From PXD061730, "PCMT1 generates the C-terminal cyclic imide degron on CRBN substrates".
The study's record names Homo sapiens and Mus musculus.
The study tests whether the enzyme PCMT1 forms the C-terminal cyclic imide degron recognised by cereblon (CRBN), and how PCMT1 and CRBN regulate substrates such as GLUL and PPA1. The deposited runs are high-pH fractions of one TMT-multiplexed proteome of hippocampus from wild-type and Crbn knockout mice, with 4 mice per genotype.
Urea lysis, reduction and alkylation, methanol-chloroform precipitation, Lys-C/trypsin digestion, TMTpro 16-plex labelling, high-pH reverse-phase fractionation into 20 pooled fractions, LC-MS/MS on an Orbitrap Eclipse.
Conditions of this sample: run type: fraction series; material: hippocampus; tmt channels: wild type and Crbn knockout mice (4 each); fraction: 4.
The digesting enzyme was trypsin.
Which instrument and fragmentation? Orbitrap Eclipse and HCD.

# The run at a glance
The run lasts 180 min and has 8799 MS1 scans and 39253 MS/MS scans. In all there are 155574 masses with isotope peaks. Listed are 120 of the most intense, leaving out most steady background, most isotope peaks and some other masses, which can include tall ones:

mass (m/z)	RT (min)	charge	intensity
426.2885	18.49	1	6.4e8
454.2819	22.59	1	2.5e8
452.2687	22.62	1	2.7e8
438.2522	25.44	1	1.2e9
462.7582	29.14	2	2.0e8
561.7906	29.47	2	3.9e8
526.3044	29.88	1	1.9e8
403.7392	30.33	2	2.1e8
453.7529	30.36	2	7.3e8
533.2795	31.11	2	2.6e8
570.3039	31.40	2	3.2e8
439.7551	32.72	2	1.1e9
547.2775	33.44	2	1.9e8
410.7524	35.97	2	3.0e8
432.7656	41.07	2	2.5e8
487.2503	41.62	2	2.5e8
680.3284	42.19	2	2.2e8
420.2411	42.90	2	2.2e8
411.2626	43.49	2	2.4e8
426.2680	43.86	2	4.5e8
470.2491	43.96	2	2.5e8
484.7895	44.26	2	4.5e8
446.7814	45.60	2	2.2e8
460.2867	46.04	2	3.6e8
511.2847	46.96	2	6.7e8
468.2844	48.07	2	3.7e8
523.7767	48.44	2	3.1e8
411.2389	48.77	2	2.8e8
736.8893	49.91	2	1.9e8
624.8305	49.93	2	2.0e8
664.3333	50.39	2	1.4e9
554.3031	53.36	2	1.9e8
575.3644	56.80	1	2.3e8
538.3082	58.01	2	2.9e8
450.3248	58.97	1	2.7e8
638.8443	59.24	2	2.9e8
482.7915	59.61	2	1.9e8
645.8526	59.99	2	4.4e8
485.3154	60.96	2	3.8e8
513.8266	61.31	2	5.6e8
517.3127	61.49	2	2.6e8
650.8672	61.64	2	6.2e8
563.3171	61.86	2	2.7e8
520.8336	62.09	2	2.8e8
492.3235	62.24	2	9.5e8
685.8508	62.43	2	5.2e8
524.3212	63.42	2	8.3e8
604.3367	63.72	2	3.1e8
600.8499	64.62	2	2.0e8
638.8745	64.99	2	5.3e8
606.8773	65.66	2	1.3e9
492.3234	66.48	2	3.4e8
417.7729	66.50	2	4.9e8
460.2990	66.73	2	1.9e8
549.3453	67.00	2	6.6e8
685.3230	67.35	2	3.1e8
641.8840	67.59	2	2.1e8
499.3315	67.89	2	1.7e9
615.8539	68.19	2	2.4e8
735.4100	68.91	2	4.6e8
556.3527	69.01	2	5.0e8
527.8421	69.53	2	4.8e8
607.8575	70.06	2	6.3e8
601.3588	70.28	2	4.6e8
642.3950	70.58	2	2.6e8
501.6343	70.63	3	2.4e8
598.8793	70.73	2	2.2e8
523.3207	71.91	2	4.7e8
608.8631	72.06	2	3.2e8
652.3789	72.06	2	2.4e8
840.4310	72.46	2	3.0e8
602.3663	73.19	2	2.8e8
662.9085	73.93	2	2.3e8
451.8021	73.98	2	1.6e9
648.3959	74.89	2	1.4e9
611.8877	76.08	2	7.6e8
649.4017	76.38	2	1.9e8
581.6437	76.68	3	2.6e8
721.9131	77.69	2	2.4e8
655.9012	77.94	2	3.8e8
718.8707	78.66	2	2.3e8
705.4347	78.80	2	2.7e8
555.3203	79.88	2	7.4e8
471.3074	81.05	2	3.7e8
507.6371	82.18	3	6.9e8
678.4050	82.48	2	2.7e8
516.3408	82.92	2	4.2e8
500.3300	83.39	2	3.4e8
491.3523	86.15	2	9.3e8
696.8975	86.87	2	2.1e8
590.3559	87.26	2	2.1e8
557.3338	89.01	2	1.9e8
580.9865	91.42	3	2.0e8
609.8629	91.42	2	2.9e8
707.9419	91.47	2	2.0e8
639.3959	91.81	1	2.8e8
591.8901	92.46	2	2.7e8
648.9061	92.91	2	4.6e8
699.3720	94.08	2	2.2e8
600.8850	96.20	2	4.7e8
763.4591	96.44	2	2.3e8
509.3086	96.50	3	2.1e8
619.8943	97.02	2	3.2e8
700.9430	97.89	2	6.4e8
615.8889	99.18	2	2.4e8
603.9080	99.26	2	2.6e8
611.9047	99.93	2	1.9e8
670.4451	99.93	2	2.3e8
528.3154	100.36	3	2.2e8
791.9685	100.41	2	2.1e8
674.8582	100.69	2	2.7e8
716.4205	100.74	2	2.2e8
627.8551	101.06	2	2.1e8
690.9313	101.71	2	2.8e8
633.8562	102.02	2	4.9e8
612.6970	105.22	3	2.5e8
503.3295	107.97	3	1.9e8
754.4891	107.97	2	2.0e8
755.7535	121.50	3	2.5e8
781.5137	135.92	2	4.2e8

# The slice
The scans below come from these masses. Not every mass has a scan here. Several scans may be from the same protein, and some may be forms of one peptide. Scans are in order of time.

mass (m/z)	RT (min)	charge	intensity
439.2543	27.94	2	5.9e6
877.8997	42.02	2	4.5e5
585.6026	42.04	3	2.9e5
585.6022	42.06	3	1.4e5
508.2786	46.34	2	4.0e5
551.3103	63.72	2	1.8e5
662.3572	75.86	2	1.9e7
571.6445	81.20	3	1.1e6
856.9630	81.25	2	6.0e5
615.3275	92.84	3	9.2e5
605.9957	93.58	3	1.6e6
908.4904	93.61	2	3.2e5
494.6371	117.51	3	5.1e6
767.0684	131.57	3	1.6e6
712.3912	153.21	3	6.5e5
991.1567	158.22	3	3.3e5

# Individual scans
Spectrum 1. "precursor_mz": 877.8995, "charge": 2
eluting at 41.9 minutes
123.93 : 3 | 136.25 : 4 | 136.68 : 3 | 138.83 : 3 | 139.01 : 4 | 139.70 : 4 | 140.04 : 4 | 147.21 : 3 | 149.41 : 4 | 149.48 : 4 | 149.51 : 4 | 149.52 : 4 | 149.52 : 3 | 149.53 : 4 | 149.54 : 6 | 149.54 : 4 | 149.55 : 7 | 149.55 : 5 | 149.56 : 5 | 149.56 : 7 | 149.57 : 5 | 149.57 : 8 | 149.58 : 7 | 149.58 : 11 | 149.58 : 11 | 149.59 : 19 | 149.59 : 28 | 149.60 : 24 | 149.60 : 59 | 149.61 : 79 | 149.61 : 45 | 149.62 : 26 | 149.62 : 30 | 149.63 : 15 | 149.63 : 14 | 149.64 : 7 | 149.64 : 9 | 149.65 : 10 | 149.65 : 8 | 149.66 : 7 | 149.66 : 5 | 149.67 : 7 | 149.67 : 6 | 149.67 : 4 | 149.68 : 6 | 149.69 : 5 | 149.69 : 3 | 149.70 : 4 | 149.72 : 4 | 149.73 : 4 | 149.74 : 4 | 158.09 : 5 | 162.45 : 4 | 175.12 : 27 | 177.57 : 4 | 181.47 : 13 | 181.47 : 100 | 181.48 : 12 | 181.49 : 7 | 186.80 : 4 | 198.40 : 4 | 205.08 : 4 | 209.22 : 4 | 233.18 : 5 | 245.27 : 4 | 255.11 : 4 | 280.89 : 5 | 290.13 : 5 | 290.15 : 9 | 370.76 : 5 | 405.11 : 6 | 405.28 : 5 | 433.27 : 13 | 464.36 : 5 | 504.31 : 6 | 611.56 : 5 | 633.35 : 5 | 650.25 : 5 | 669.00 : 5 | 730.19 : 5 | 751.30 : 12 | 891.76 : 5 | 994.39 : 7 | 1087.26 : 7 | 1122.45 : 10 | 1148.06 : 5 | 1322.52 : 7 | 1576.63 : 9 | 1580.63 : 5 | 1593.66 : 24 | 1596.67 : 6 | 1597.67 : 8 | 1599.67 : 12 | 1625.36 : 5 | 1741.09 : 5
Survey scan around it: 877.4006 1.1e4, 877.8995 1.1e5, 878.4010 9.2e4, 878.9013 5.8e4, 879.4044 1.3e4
Candidate: [+304.2071]-QAEQNETAC[+57.0215]EDR
Estimated probability: 90%
Protein: Uridine-cytidine kinase-like 1 (Uckl1, Q91YL3)
Fragment ions:
175.12 y1
433.27 b1
751.30 y6
1122.45 y9
290.15 y2
1322.52 y11
994.39 y8
504.31 b2
633.35 b3
650.25 y5
405.28 a1
158.09 y1-NH3

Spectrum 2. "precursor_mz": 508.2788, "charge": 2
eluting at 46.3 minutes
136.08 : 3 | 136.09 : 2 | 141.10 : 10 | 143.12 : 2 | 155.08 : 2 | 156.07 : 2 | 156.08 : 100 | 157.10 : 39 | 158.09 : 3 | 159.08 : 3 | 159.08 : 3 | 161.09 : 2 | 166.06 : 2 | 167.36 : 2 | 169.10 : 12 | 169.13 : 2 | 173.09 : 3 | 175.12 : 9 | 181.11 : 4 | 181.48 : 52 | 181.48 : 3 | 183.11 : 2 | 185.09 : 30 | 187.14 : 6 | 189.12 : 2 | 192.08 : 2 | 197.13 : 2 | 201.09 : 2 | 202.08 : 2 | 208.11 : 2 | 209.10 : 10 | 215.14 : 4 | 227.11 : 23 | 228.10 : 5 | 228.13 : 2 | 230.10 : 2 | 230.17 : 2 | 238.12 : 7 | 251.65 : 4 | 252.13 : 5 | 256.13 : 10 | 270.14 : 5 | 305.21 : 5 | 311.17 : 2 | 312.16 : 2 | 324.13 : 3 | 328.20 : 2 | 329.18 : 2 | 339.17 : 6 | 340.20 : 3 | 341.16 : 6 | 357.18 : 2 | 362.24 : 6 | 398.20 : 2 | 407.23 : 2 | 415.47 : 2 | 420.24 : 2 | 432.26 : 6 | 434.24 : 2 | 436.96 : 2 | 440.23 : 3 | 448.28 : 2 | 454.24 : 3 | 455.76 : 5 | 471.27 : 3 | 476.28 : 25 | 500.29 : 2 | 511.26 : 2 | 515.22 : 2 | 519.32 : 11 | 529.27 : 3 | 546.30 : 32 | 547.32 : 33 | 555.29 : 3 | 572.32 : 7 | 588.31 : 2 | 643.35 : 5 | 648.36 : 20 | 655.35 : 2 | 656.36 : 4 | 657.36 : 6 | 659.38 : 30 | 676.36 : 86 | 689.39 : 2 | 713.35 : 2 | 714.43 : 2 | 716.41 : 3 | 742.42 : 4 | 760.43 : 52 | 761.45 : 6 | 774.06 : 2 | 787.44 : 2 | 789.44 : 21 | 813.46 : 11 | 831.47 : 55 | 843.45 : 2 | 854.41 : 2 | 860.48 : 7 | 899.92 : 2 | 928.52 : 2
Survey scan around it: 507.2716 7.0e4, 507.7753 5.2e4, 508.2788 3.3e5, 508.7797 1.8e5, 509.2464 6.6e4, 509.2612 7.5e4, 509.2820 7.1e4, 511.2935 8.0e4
Candidate: [+304.2071]-GNAELAH
Estimated probability: 98%
Protein: Hydroxyacylglutathione hydrolase-like protein (Haghl, Q9DB32)
Fragment ions:
156.08 y1
676.36 b4
547.32 b3
476.28 b2
227.11 y2
789.44 b5
648.36 a4
519.32 a3
209.10 y2-H2O
860.48 b6
761.45 a5
362.24 b1
305.21 tag ion
340.20 y3
448.28 a2
843.45 b6-NH3

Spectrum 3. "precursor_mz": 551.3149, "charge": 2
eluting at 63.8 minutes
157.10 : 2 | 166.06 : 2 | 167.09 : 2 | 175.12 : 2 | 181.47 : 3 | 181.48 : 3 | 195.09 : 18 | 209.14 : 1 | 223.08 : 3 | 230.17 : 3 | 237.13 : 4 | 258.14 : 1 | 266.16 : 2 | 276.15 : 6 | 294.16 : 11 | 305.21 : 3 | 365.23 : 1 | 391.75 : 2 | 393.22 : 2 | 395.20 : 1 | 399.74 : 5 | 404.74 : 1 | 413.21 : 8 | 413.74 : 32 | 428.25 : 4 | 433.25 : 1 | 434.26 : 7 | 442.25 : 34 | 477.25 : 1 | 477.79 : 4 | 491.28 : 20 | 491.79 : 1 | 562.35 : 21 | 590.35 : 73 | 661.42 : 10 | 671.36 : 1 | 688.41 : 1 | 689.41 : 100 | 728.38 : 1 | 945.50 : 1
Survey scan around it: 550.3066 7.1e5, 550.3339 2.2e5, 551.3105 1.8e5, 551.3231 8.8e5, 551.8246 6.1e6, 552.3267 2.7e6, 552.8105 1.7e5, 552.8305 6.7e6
Candidate: [+304.2071]-EGVVHGVT
Estimated probability: 99%
Protein: Alpha-synuclein (Snca, O55042)
Fragment ions:
689.41 b4
590.35 b3
442.25 b6^2
413.74 b5^2
562.35 a3
491.28 b2
195.09 HG internal
294.16 VHG internal
661.42 a4
413.21 y4
434.26 b1
237.13 VH internal
305.21 tag ion
167.09 HG-CO internal
157.10 GV internal
393.22 GVVH internal
395.20 y4-H2O
491.79 b7^2
209.14 VH-CO internal
258.14 y3-H2O
404.74 b5-H2O^2
433.25 b6-H2O^2

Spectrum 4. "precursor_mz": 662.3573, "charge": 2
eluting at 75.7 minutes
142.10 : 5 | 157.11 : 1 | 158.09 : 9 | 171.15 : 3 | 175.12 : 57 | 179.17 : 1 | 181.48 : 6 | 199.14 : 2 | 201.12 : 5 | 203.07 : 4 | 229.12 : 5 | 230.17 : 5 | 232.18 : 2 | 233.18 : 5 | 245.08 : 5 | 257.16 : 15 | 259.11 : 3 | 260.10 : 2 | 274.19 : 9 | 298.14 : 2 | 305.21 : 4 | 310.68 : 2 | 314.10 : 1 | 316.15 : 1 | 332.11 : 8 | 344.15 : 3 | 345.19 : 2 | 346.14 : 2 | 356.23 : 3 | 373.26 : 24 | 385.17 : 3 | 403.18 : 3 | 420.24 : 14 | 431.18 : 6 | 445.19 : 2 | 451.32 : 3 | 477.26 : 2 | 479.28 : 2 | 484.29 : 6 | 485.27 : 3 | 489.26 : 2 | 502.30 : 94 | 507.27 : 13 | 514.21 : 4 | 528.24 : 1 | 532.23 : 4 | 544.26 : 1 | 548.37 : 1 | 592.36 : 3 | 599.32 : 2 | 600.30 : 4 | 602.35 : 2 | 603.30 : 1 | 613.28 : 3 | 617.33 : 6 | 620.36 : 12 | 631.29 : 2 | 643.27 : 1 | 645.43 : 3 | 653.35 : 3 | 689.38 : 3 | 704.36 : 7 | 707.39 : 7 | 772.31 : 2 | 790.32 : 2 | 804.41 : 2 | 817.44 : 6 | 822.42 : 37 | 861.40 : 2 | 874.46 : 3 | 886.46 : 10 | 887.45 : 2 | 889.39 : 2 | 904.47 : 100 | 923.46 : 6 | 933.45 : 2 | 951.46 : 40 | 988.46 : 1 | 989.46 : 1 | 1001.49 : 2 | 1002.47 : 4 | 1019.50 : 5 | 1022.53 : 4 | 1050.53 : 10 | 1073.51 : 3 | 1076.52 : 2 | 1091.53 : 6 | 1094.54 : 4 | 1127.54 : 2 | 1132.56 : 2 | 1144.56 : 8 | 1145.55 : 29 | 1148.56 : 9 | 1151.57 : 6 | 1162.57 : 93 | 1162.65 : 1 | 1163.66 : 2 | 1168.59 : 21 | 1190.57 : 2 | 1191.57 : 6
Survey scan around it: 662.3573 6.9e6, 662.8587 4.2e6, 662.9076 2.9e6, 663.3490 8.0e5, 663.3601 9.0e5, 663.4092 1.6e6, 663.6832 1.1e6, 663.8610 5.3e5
Candidate: [+304.2071]-DSLSDEVVR
Estimated probability: 99%
Protein: Hydroxysteroid dehydrogenase-like protein 2 (Hsdl2, Q2TPA8)
Fragment ions:
904.47 y8
502.30 y4
175.12 y1
951.46 b6
822.42 b5
373.26 y3
257.16 y2-NH3
420.24 b1
507.27 b2
620.36 b3
1050.53 b7
886.46 y8-H2O
158.09 y1-NH3
274.19 y2
332.11 SDE internal
704.36 y6
707.39 b4
923.46 a6
617.33 y5
431.18 SDEV internal
484.29 y4-H2O
817.44 y7
201.12 SL internal
245.08 DE internal
229.12 EV internal
600.30 y5-NH3
305.21 tag ion
203.07 SD internal
1022.53 a7
689.38 b4-H2O
403.18 SLSD internal
356.23 y3-NH3
592.36 a3
485.27 y4-NH3
344.15 DEV internal
653.35 precursor-H2O^2
171.15 VV-CO internal
199.14 VV internal
599.32 y5-H2O
804.41 b5-H2O
445.19 LSDE internal
298.14 LSD-H2O internal
933.45 b6-H2O
479.28 a2
887.45 y8-NH3
602.35 b3-H2O
489.26 b2-H2O
157.11 y1-H2O
314.10 SDE-H2O internal
316.15 LSD internal

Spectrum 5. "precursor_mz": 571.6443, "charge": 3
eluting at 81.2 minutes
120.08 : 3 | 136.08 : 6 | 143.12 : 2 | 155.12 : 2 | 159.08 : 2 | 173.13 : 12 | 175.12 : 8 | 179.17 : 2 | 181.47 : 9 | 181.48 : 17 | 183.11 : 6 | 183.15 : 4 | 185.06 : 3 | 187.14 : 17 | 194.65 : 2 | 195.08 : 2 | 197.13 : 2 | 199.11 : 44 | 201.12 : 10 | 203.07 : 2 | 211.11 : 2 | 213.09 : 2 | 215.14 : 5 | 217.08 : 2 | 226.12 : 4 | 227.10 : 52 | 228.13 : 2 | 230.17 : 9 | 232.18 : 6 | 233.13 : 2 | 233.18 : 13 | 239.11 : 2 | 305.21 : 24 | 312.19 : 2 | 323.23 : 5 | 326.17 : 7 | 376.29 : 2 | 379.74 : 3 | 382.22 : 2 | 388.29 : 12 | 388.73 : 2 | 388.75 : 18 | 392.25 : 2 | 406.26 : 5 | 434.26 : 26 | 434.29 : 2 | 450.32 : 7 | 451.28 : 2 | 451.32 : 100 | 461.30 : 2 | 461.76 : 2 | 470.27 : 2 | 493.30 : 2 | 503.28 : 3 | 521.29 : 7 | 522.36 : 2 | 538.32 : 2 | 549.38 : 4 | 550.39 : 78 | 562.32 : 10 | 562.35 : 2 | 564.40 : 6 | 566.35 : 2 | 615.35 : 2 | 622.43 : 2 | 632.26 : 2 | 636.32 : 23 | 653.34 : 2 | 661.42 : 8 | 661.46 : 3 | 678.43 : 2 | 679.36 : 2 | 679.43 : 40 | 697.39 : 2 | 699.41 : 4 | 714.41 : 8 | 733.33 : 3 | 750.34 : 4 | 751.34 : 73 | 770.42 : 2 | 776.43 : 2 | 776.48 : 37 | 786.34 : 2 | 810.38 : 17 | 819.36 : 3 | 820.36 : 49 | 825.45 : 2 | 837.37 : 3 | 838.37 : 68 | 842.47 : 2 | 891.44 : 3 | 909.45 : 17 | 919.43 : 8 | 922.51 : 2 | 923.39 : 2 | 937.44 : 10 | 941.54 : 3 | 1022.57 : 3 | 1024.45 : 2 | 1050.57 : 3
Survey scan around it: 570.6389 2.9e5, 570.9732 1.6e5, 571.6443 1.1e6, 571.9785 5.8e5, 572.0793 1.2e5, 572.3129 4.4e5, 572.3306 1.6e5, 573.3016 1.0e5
Candidate: [+304.2071]-ESN[+0.9840]DSVPEVK[+304.2071]
Estimated probability: 99%
Protein: Hydroxysteroid dehydrogenase-like protein 2 (Hsdl2, Q2TPA8)
Fragment ions:
451.32 y1
550.39 y2
751.34 b4
838.37 b5
227.10 PE internal
820.36 b5-H2O
199.11 PE-CO internal
679.43 y3
776.48 y4
434.26 b1
305.21 tag ion
636.32 b3
388.75 y4^2
909.45 a6
810.38 a5
937.44 b6
661.42 y3-H2O
919.43 b6-H2O
326.17 VPE internal
521.29 b2
406.26 a1
185.06 SN[+0.9840]-H2O internal
503.28 b2-H2O
733.33 b4-H2O
379.74 y4-H2O^2
434.29 y1-NH3
203.07 SN[+0.9840] internal
493.30 a2
197.13 VP internal

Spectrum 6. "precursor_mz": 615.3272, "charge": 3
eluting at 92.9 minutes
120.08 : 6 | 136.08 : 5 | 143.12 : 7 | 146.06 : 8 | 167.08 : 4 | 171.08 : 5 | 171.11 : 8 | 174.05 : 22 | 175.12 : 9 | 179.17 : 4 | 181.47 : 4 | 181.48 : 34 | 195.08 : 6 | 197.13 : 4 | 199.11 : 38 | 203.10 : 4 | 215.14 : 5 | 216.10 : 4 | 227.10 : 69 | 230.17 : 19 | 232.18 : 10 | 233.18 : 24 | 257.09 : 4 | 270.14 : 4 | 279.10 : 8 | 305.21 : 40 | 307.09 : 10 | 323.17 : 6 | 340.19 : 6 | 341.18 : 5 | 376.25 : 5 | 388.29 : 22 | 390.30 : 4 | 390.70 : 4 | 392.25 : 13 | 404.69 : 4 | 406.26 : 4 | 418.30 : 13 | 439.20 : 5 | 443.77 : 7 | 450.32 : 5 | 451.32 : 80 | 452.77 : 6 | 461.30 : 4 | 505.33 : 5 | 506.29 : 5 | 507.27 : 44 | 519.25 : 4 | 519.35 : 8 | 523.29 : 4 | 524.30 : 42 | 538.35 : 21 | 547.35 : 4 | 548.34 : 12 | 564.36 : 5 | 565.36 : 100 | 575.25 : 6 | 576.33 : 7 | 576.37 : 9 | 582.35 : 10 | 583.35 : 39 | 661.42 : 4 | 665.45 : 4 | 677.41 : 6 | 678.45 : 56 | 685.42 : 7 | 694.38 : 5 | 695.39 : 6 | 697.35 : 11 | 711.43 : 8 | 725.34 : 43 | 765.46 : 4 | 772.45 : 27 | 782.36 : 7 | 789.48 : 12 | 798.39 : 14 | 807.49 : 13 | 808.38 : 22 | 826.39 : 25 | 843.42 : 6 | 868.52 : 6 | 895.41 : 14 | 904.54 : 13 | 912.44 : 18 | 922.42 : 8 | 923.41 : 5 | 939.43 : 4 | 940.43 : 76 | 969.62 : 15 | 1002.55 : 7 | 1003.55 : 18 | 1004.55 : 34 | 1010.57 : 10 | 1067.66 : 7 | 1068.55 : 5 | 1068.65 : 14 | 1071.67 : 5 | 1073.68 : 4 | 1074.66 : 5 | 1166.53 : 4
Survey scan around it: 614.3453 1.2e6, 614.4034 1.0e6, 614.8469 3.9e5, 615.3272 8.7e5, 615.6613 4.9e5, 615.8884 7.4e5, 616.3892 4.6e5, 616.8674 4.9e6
Candidate: [+304.2071]-SDW[+31.9898]TNPEINK[+304.2071]
Estimated probability: 90%
Protein: ER membrane protein complex subunit 8 (Emc8, O70378)
Fragment ions:
565.36 y2
451.32 y1
940.43 b5
678.45 y3
507.27 b2
725.34 b3
305.21 tag ion
826.39 b4
808.38 b4-H2O
912.44 a5
798.39 a4
904.54 y5
392.25 b1
807.49 y4
789.48 y4-H2O
548.34 y2-NH3
697.35 a3
922.42 b5-H2O
443.77 y5-H2O^2
452.77 y5^2
340.19 PEI internal
923.41 b5-NH3
1166.53 b7
661.42 y3-NH3

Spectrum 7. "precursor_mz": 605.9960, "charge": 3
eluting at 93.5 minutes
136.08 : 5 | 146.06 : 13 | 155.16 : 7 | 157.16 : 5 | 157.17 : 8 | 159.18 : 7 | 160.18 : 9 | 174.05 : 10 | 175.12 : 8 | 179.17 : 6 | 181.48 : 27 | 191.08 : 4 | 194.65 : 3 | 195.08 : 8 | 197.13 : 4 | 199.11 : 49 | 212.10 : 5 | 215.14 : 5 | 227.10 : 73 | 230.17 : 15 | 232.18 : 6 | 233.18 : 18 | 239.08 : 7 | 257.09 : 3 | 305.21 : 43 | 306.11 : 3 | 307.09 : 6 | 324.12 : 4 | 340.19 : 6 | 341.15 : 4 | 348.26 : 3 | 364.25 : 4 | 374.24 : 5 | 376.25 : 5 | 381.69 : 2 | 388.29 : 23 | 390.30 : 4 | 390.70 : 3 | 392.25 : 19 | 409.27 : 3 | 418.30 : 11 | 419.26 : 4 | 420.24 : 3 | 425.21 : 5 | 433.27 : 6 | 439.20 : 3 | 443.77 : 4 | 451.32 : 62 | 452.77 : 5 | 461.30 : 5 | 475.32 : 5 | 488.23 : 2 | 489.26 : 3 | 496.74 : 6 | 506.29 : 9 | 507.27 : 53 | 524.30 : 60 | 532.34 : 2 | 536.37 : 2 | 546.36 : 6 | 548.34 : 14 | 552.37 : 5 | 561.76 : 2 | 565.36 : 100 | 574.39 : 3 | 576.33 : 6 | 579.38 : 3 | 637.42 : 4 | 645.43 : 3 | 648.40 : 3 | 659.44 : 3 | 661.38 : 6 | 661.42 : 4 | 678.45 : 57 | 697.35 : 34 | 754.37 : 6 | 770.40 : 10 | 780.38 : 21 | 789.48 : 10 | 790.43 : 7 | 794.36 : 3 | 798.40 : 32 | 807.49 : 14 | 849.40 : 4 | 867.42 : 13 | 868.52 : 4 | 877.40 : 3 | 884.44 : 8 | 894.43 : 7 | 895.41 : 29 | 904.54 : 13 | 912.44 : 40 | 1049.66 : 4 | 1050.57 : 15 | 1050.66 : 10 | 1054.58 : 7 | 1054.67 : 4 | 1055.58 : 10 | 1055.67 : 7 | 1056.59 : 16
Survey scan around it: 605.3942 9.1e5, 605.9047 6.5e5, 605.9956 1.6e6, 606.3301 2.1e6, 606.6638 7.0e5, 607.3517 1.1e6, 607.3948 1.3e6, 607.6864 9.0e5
Relative to scan 6, the neutral mass is about 27.99 Da lighter. Recurring here: scan 6's b1, b2, y1, y2, y3, y4, y5 and y5^2. Shifted by that mass: scan 6's b3 to 697.35, b4 to 798.40, b5 to 912.44.
Candidate: [+304.2071]-SDW[+3.9949]TNPEINK[+304.2071]
Estimated probability: 90%
Protein: ER membrane protein complex subunit 8 (Emc8, O70378)
Fragment ions:
565.36 y2
227.10 PE internal
451.32 y1
678.45 y3
507.27 b2
199.11 PE-CO internal
305.21 tag ion
912.44 b5
697.35 b3
798.40 b4
895.41 b5-NH3
780.38 b4-H2O
392.25 b1
548.34 y2-NH3
807.49 y4
904.54 y5
789.48 y4-H2O
770.40 a4
884.44 a5
894.43 b5-H2O
340.19 PEI internal
212.10 NP internal
452.77 y5^2
661.42 y3-NH3
443.77 y5-H2O^2
364.25 a1
341.15 NPE internal
489.26 b2-H2O
306.11 DW[+3.9949] internal

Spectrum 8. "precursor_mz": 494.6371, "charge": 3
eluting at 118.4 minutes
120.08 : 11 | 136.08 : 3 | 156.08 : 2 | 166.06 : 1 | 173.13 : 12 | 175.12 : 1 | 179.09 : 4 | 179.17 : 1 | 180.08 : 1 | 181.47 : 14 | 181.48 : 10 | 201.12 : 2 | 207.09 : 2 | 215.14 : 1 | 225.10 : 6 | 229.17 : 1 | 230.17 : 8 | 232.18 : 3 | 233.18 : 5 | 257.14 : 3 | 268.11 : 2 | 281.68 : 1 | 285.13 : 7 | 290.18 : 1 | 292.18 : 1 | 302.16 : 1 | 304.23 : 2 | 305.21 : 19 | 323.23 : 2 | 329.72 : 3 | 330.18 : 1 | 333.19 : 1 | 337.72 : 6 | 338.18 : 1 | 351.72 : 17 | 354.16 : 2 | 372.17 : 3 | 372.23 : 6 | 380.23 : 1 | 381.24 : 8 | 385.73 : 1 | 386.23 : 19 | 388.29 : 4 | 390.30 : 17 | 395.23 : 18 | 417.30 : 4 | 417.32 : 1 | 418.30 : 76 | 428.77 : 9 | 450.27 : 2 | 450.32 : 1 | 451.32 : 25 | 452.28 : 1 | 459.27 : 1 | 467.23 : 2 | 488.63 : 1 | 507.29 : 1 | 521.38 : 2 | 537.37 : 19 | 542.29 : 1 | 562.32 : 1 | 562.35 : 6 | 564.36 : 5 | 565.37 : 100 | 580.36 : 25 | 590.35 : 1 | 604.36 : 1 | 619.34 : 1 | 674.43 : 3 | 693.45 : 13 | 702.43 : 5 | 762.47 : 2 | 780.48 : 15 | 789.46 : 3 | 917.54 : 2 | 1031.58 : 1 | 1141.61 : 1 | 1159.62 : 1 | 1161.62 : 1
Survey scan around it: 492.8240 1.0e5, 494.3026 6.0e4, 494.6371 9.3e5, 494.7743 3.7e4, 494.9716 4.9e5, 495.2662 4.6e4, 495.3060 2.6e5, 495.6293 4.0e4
Candidate: [+304.2071]-LFHSLEK[+304.2071]
Estimated probability: 99%
Protein: Protein Hook homolog 3 (Hook3, Q8BUK6)
Fragment ions:
565.37 b2
418.30 b1
580.36 y2
451.32 y1
386.23 b4-H2O^2
537.37 a2
305.21 tag ion
395.23 b4^2
351.72 b3^2
390.30 a1
780.48 y4
693.45 y3
173.13 SL-CO internal
120.08 F immonium
285.13 FH internal
225.10 HS internal
562.35 y2-H2O
702.43 b3
257.14 FH-CO internal
372.17 FHS internal
674.43 a3
789.46 b4
450.27 y5-H2O^2
207.09 HS-H2O internal
762.47 y4-H2O
354.16 FHS-H2O internal
201.12 SL internal
917.54 y5
467.23 HSLE internal
507.29 b6-H2O^2
1031.58 b6
459.27 y5^2
281.68 y2-H2O^2
338.18 HSL internal
488.63 precursor-H2O^3

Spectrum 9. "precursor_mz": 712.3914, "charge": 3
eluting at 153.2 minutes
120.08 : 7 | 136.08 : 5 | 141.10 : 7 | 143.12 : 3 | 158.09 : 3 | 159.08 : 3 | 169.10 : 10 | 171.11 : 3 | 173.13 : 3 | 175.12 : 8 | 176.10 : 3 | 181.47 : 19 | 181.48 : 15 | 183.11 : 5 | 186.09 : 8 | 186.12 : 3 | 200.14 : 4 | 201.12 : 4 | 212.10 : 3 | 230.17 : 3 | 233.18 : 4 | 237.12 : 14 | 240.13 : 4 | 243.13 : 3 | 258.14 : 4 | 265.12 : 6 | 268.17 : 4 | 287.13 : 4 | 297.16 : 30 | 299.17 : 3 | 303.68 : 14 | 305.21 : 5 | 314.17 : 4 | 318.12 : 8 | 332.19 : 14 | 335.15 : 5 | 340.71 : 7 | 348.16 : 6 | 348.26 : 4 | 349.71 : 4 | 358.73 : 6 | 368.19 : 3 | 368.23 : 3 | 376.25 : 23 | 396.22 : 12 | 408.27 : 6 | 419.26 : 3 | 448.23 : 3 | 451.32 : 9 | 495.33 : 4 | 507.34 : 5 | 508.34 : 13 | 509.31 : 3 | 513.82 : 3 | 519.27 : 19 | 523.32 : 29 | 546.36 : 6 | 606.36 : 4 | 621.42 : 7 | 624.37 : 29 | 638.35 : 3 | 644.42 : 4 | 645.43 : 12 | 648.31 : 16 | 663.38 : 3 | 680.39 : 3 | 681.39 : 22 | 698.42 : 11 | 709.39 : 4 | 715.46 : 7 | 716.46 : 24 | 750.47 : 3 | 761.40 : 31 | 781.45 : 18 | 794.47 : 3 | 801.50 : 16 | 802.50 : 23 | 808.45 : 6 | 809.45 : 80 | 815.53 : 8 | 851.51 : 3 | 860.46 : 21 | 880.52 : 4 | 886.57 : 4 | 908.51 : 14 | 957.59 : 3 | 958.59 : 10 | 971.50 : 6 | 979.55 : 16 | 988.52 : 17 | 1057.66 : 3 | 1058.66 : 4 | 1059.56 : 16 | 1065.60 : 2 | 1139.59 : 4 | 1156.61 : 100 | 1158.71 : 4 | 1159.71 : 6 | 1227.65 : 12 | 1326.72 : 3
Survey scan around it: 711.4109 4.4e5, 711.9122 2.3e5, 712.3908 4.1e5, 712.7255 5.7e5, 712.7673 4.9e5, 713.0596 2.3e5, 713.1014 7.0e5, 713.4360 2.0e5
Candidate: [+304.2071]-AFTGQVAPAQVLEALC[+57.0215]R
Estimated probability: 99%
Protein: Hydroxyacylglutathione hydrolase-like protein (Haghl, Q9DB32)
Fragment ions:
1156.61 y10
809.45 b5
761.40 y6
297.16 PAQ internal
523.32 b2
624.37 b3
376.25 b1
681.39 b4
860.46 y7
519.27 y4
781.45 a5
988.52 y8
1059.56 y9
648.31 y5
979.55 b7
908.51 b6
396.22 QVAP internal
1227.65 y11
169.10 AP internal
175.12 y1
186.09 GQ internal
318.12 y2-NH3
120.08 F immonium
141.10 AP-CO internal
971.50 y8-NH3
335.15 y2
305.21 tag ion
495.33 a2
268.17 VAP internal
348.26 a1
606.36 b3-H2O
314.17 LEA internal
287.13 TGQ internal
880.52 a6
240.13 APA internal
1139.59 y10-NH3
1326.72 y12
299.17 QVA internal
448.23 y3
243.13 LE internal
509.31 PAQVL internal
171.11 VA internal
638.35 PAQVLE internal
143.12 VA-CO internal
159.08 TG internal
368.19 APAQ internal
158.09 y1-NH3
663.38 b4-H2O
Likely also present: [+304.2071]-ALGVAVATGLQTELGK[+304.2071] (3+), giving y1 451.32, y2 508.34, b3 546.36, y3 621.42, b4 645.43, b5 716.46, y4 750.47, b6 815.53, y5 851.51, b7 886.57

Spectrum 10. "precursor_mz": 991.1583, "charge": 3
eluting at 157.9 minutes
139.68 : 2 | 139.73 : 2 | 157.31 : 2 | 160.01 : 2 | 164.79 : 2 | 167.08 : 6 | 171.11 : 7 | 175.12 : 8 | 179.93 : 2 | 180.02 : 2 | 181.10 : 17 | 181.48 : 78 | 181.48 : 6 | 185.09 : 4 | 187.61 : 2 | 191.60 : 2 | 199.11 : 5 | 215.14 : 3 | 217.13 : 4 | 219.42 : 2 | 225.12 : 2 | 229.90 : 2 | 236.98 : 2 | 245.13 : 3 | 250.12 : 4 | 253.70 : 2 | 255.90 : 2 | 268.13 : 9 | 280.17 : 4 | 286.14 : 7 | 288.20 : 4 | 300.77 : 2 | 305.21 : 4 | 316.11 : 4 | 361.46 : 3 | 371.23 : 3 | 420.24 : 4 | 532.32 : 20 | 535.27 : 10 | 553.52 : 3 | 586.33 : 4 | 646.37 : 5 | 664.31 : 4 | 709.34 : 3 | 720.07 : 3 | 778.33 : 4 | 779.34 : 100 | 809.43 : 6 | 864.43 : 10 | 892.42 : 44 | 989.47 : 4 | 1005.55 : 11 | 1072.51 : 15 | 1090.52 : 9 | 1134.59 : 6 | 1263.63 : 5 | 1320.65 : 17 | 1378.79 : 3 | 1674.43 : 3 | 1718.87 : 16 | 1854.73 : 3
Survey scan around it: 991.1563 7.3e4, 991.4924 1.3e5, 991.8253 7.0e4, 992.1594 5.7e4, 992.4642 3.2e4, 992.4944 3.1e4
Candidate: [+304.2071]-DDEDIPTVPSTLGEELM[+15.9949]YNPFLR
Estimated probability: 99%
Protein: Hydroxyacylglutathione hydrolase-like protein (Haghl, Q9DB32)
Fragment ions:
779.34 b4
892.42 b5
532.32 y4
181.10 PT-H2O internal
1320.65 y11-CH4SO
1718.87 y15-CH4SO
1072.51 b7-H2O
1005.55 y8-CH4SO
535.27 b2
864.43 a5
1090.52 b7
268.13 PST-H2O internal
175.12 y1
171.11 LG internal
286.14 PST internal
1134.59 y9-CH4SO
809.43 y6
167.08 PS-H2O internal
199.11 PT internal
646.37 y5
1263.63 y10-CH4SO
420.24 b1
664.31 b3
217.13 PF-CO internal
185.09 PS internal
989.47 b6
305.21 tag ion
288.20 y2
316.11 GEE internal
215.14 TL internal
245.13 PF internal

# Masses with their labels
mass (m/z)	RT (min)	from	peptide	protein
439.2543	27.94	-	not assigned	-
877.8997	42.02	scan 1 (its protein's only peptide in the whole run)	[+304.2071]-QAEQNETAC[+57.0215]EDR	Uckl1 (rests on one peptide)
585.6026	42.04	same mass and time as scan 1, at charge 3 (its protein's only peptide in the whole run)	[+304.2071]-QAEQNETAC[+57.0215]EDR	Uckl1 (rests on one peptide)
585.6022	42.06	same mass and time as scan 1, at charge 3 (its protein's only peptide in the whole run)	[+304.2071]-QAEQNETAC[+57.0215]EDR	Uckl1 (rests on one peptide)
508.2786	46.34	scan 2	[+304.2071]-GNAELAH	Haghl
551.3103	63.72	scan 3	[+304.2071]-EGVVHGVT	Snca
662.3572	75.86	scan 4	[+304.2071]-DSLSDEVVR	Hsdl2
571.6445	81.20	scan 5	[+304.2071]-ESN[+0.9840]DSVPEVK[+304.2071]	Hsdl2
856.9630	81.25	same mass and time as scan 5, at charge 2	[+304.2071]-ESN[+0.9840]DSVPEVK[+304.2071]	Hsdl2
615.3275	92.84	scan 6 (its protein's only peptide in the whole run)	[+304.2071]-SDW[+31.9898]TNPEINK[+304.2071]	Emc8 (rests on one peptide)
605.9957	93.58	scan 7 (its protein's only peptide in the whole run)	[+304.2071]-SDW[+3.9949]TNPEINK[+304.2071]	Emc8 (rests on one peptide)
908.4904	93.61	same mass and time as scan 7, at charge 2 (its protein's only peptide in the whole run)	[+304.2071]-SDW[+3.9949]TNPEINK[+304.2071]	Emc8 (rests on one peptide)
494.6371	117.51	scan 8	[+304.2071]-LFHSLEK[+304.2071]	Hook3
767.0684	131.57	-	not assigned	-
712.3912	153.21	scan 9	[+304.2071]-AFTGQVAPAQVLEALC[+57.0215]R	Haghl
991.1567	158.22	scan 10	[+304.2071]-DDEDIPTVPSTLGEELM[+15.9949]YNPFLR	Haghl

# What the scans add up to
- Scans 2, 9 and 10: 3 peptides of Hydroxyacylglutathione hydrolase-like protein (Haghl, Q9DB32). These scans cover residues 62-68, 204-226 and 234-250 of its 283 residues.
- Scans 4 and 5: 2 peptides of Hydroxysteroid dehydrogenase-like protein 2 (Hsdl2, Q2TPA8). These scans cover residues 286-295 and 391-399 of its 490 residues.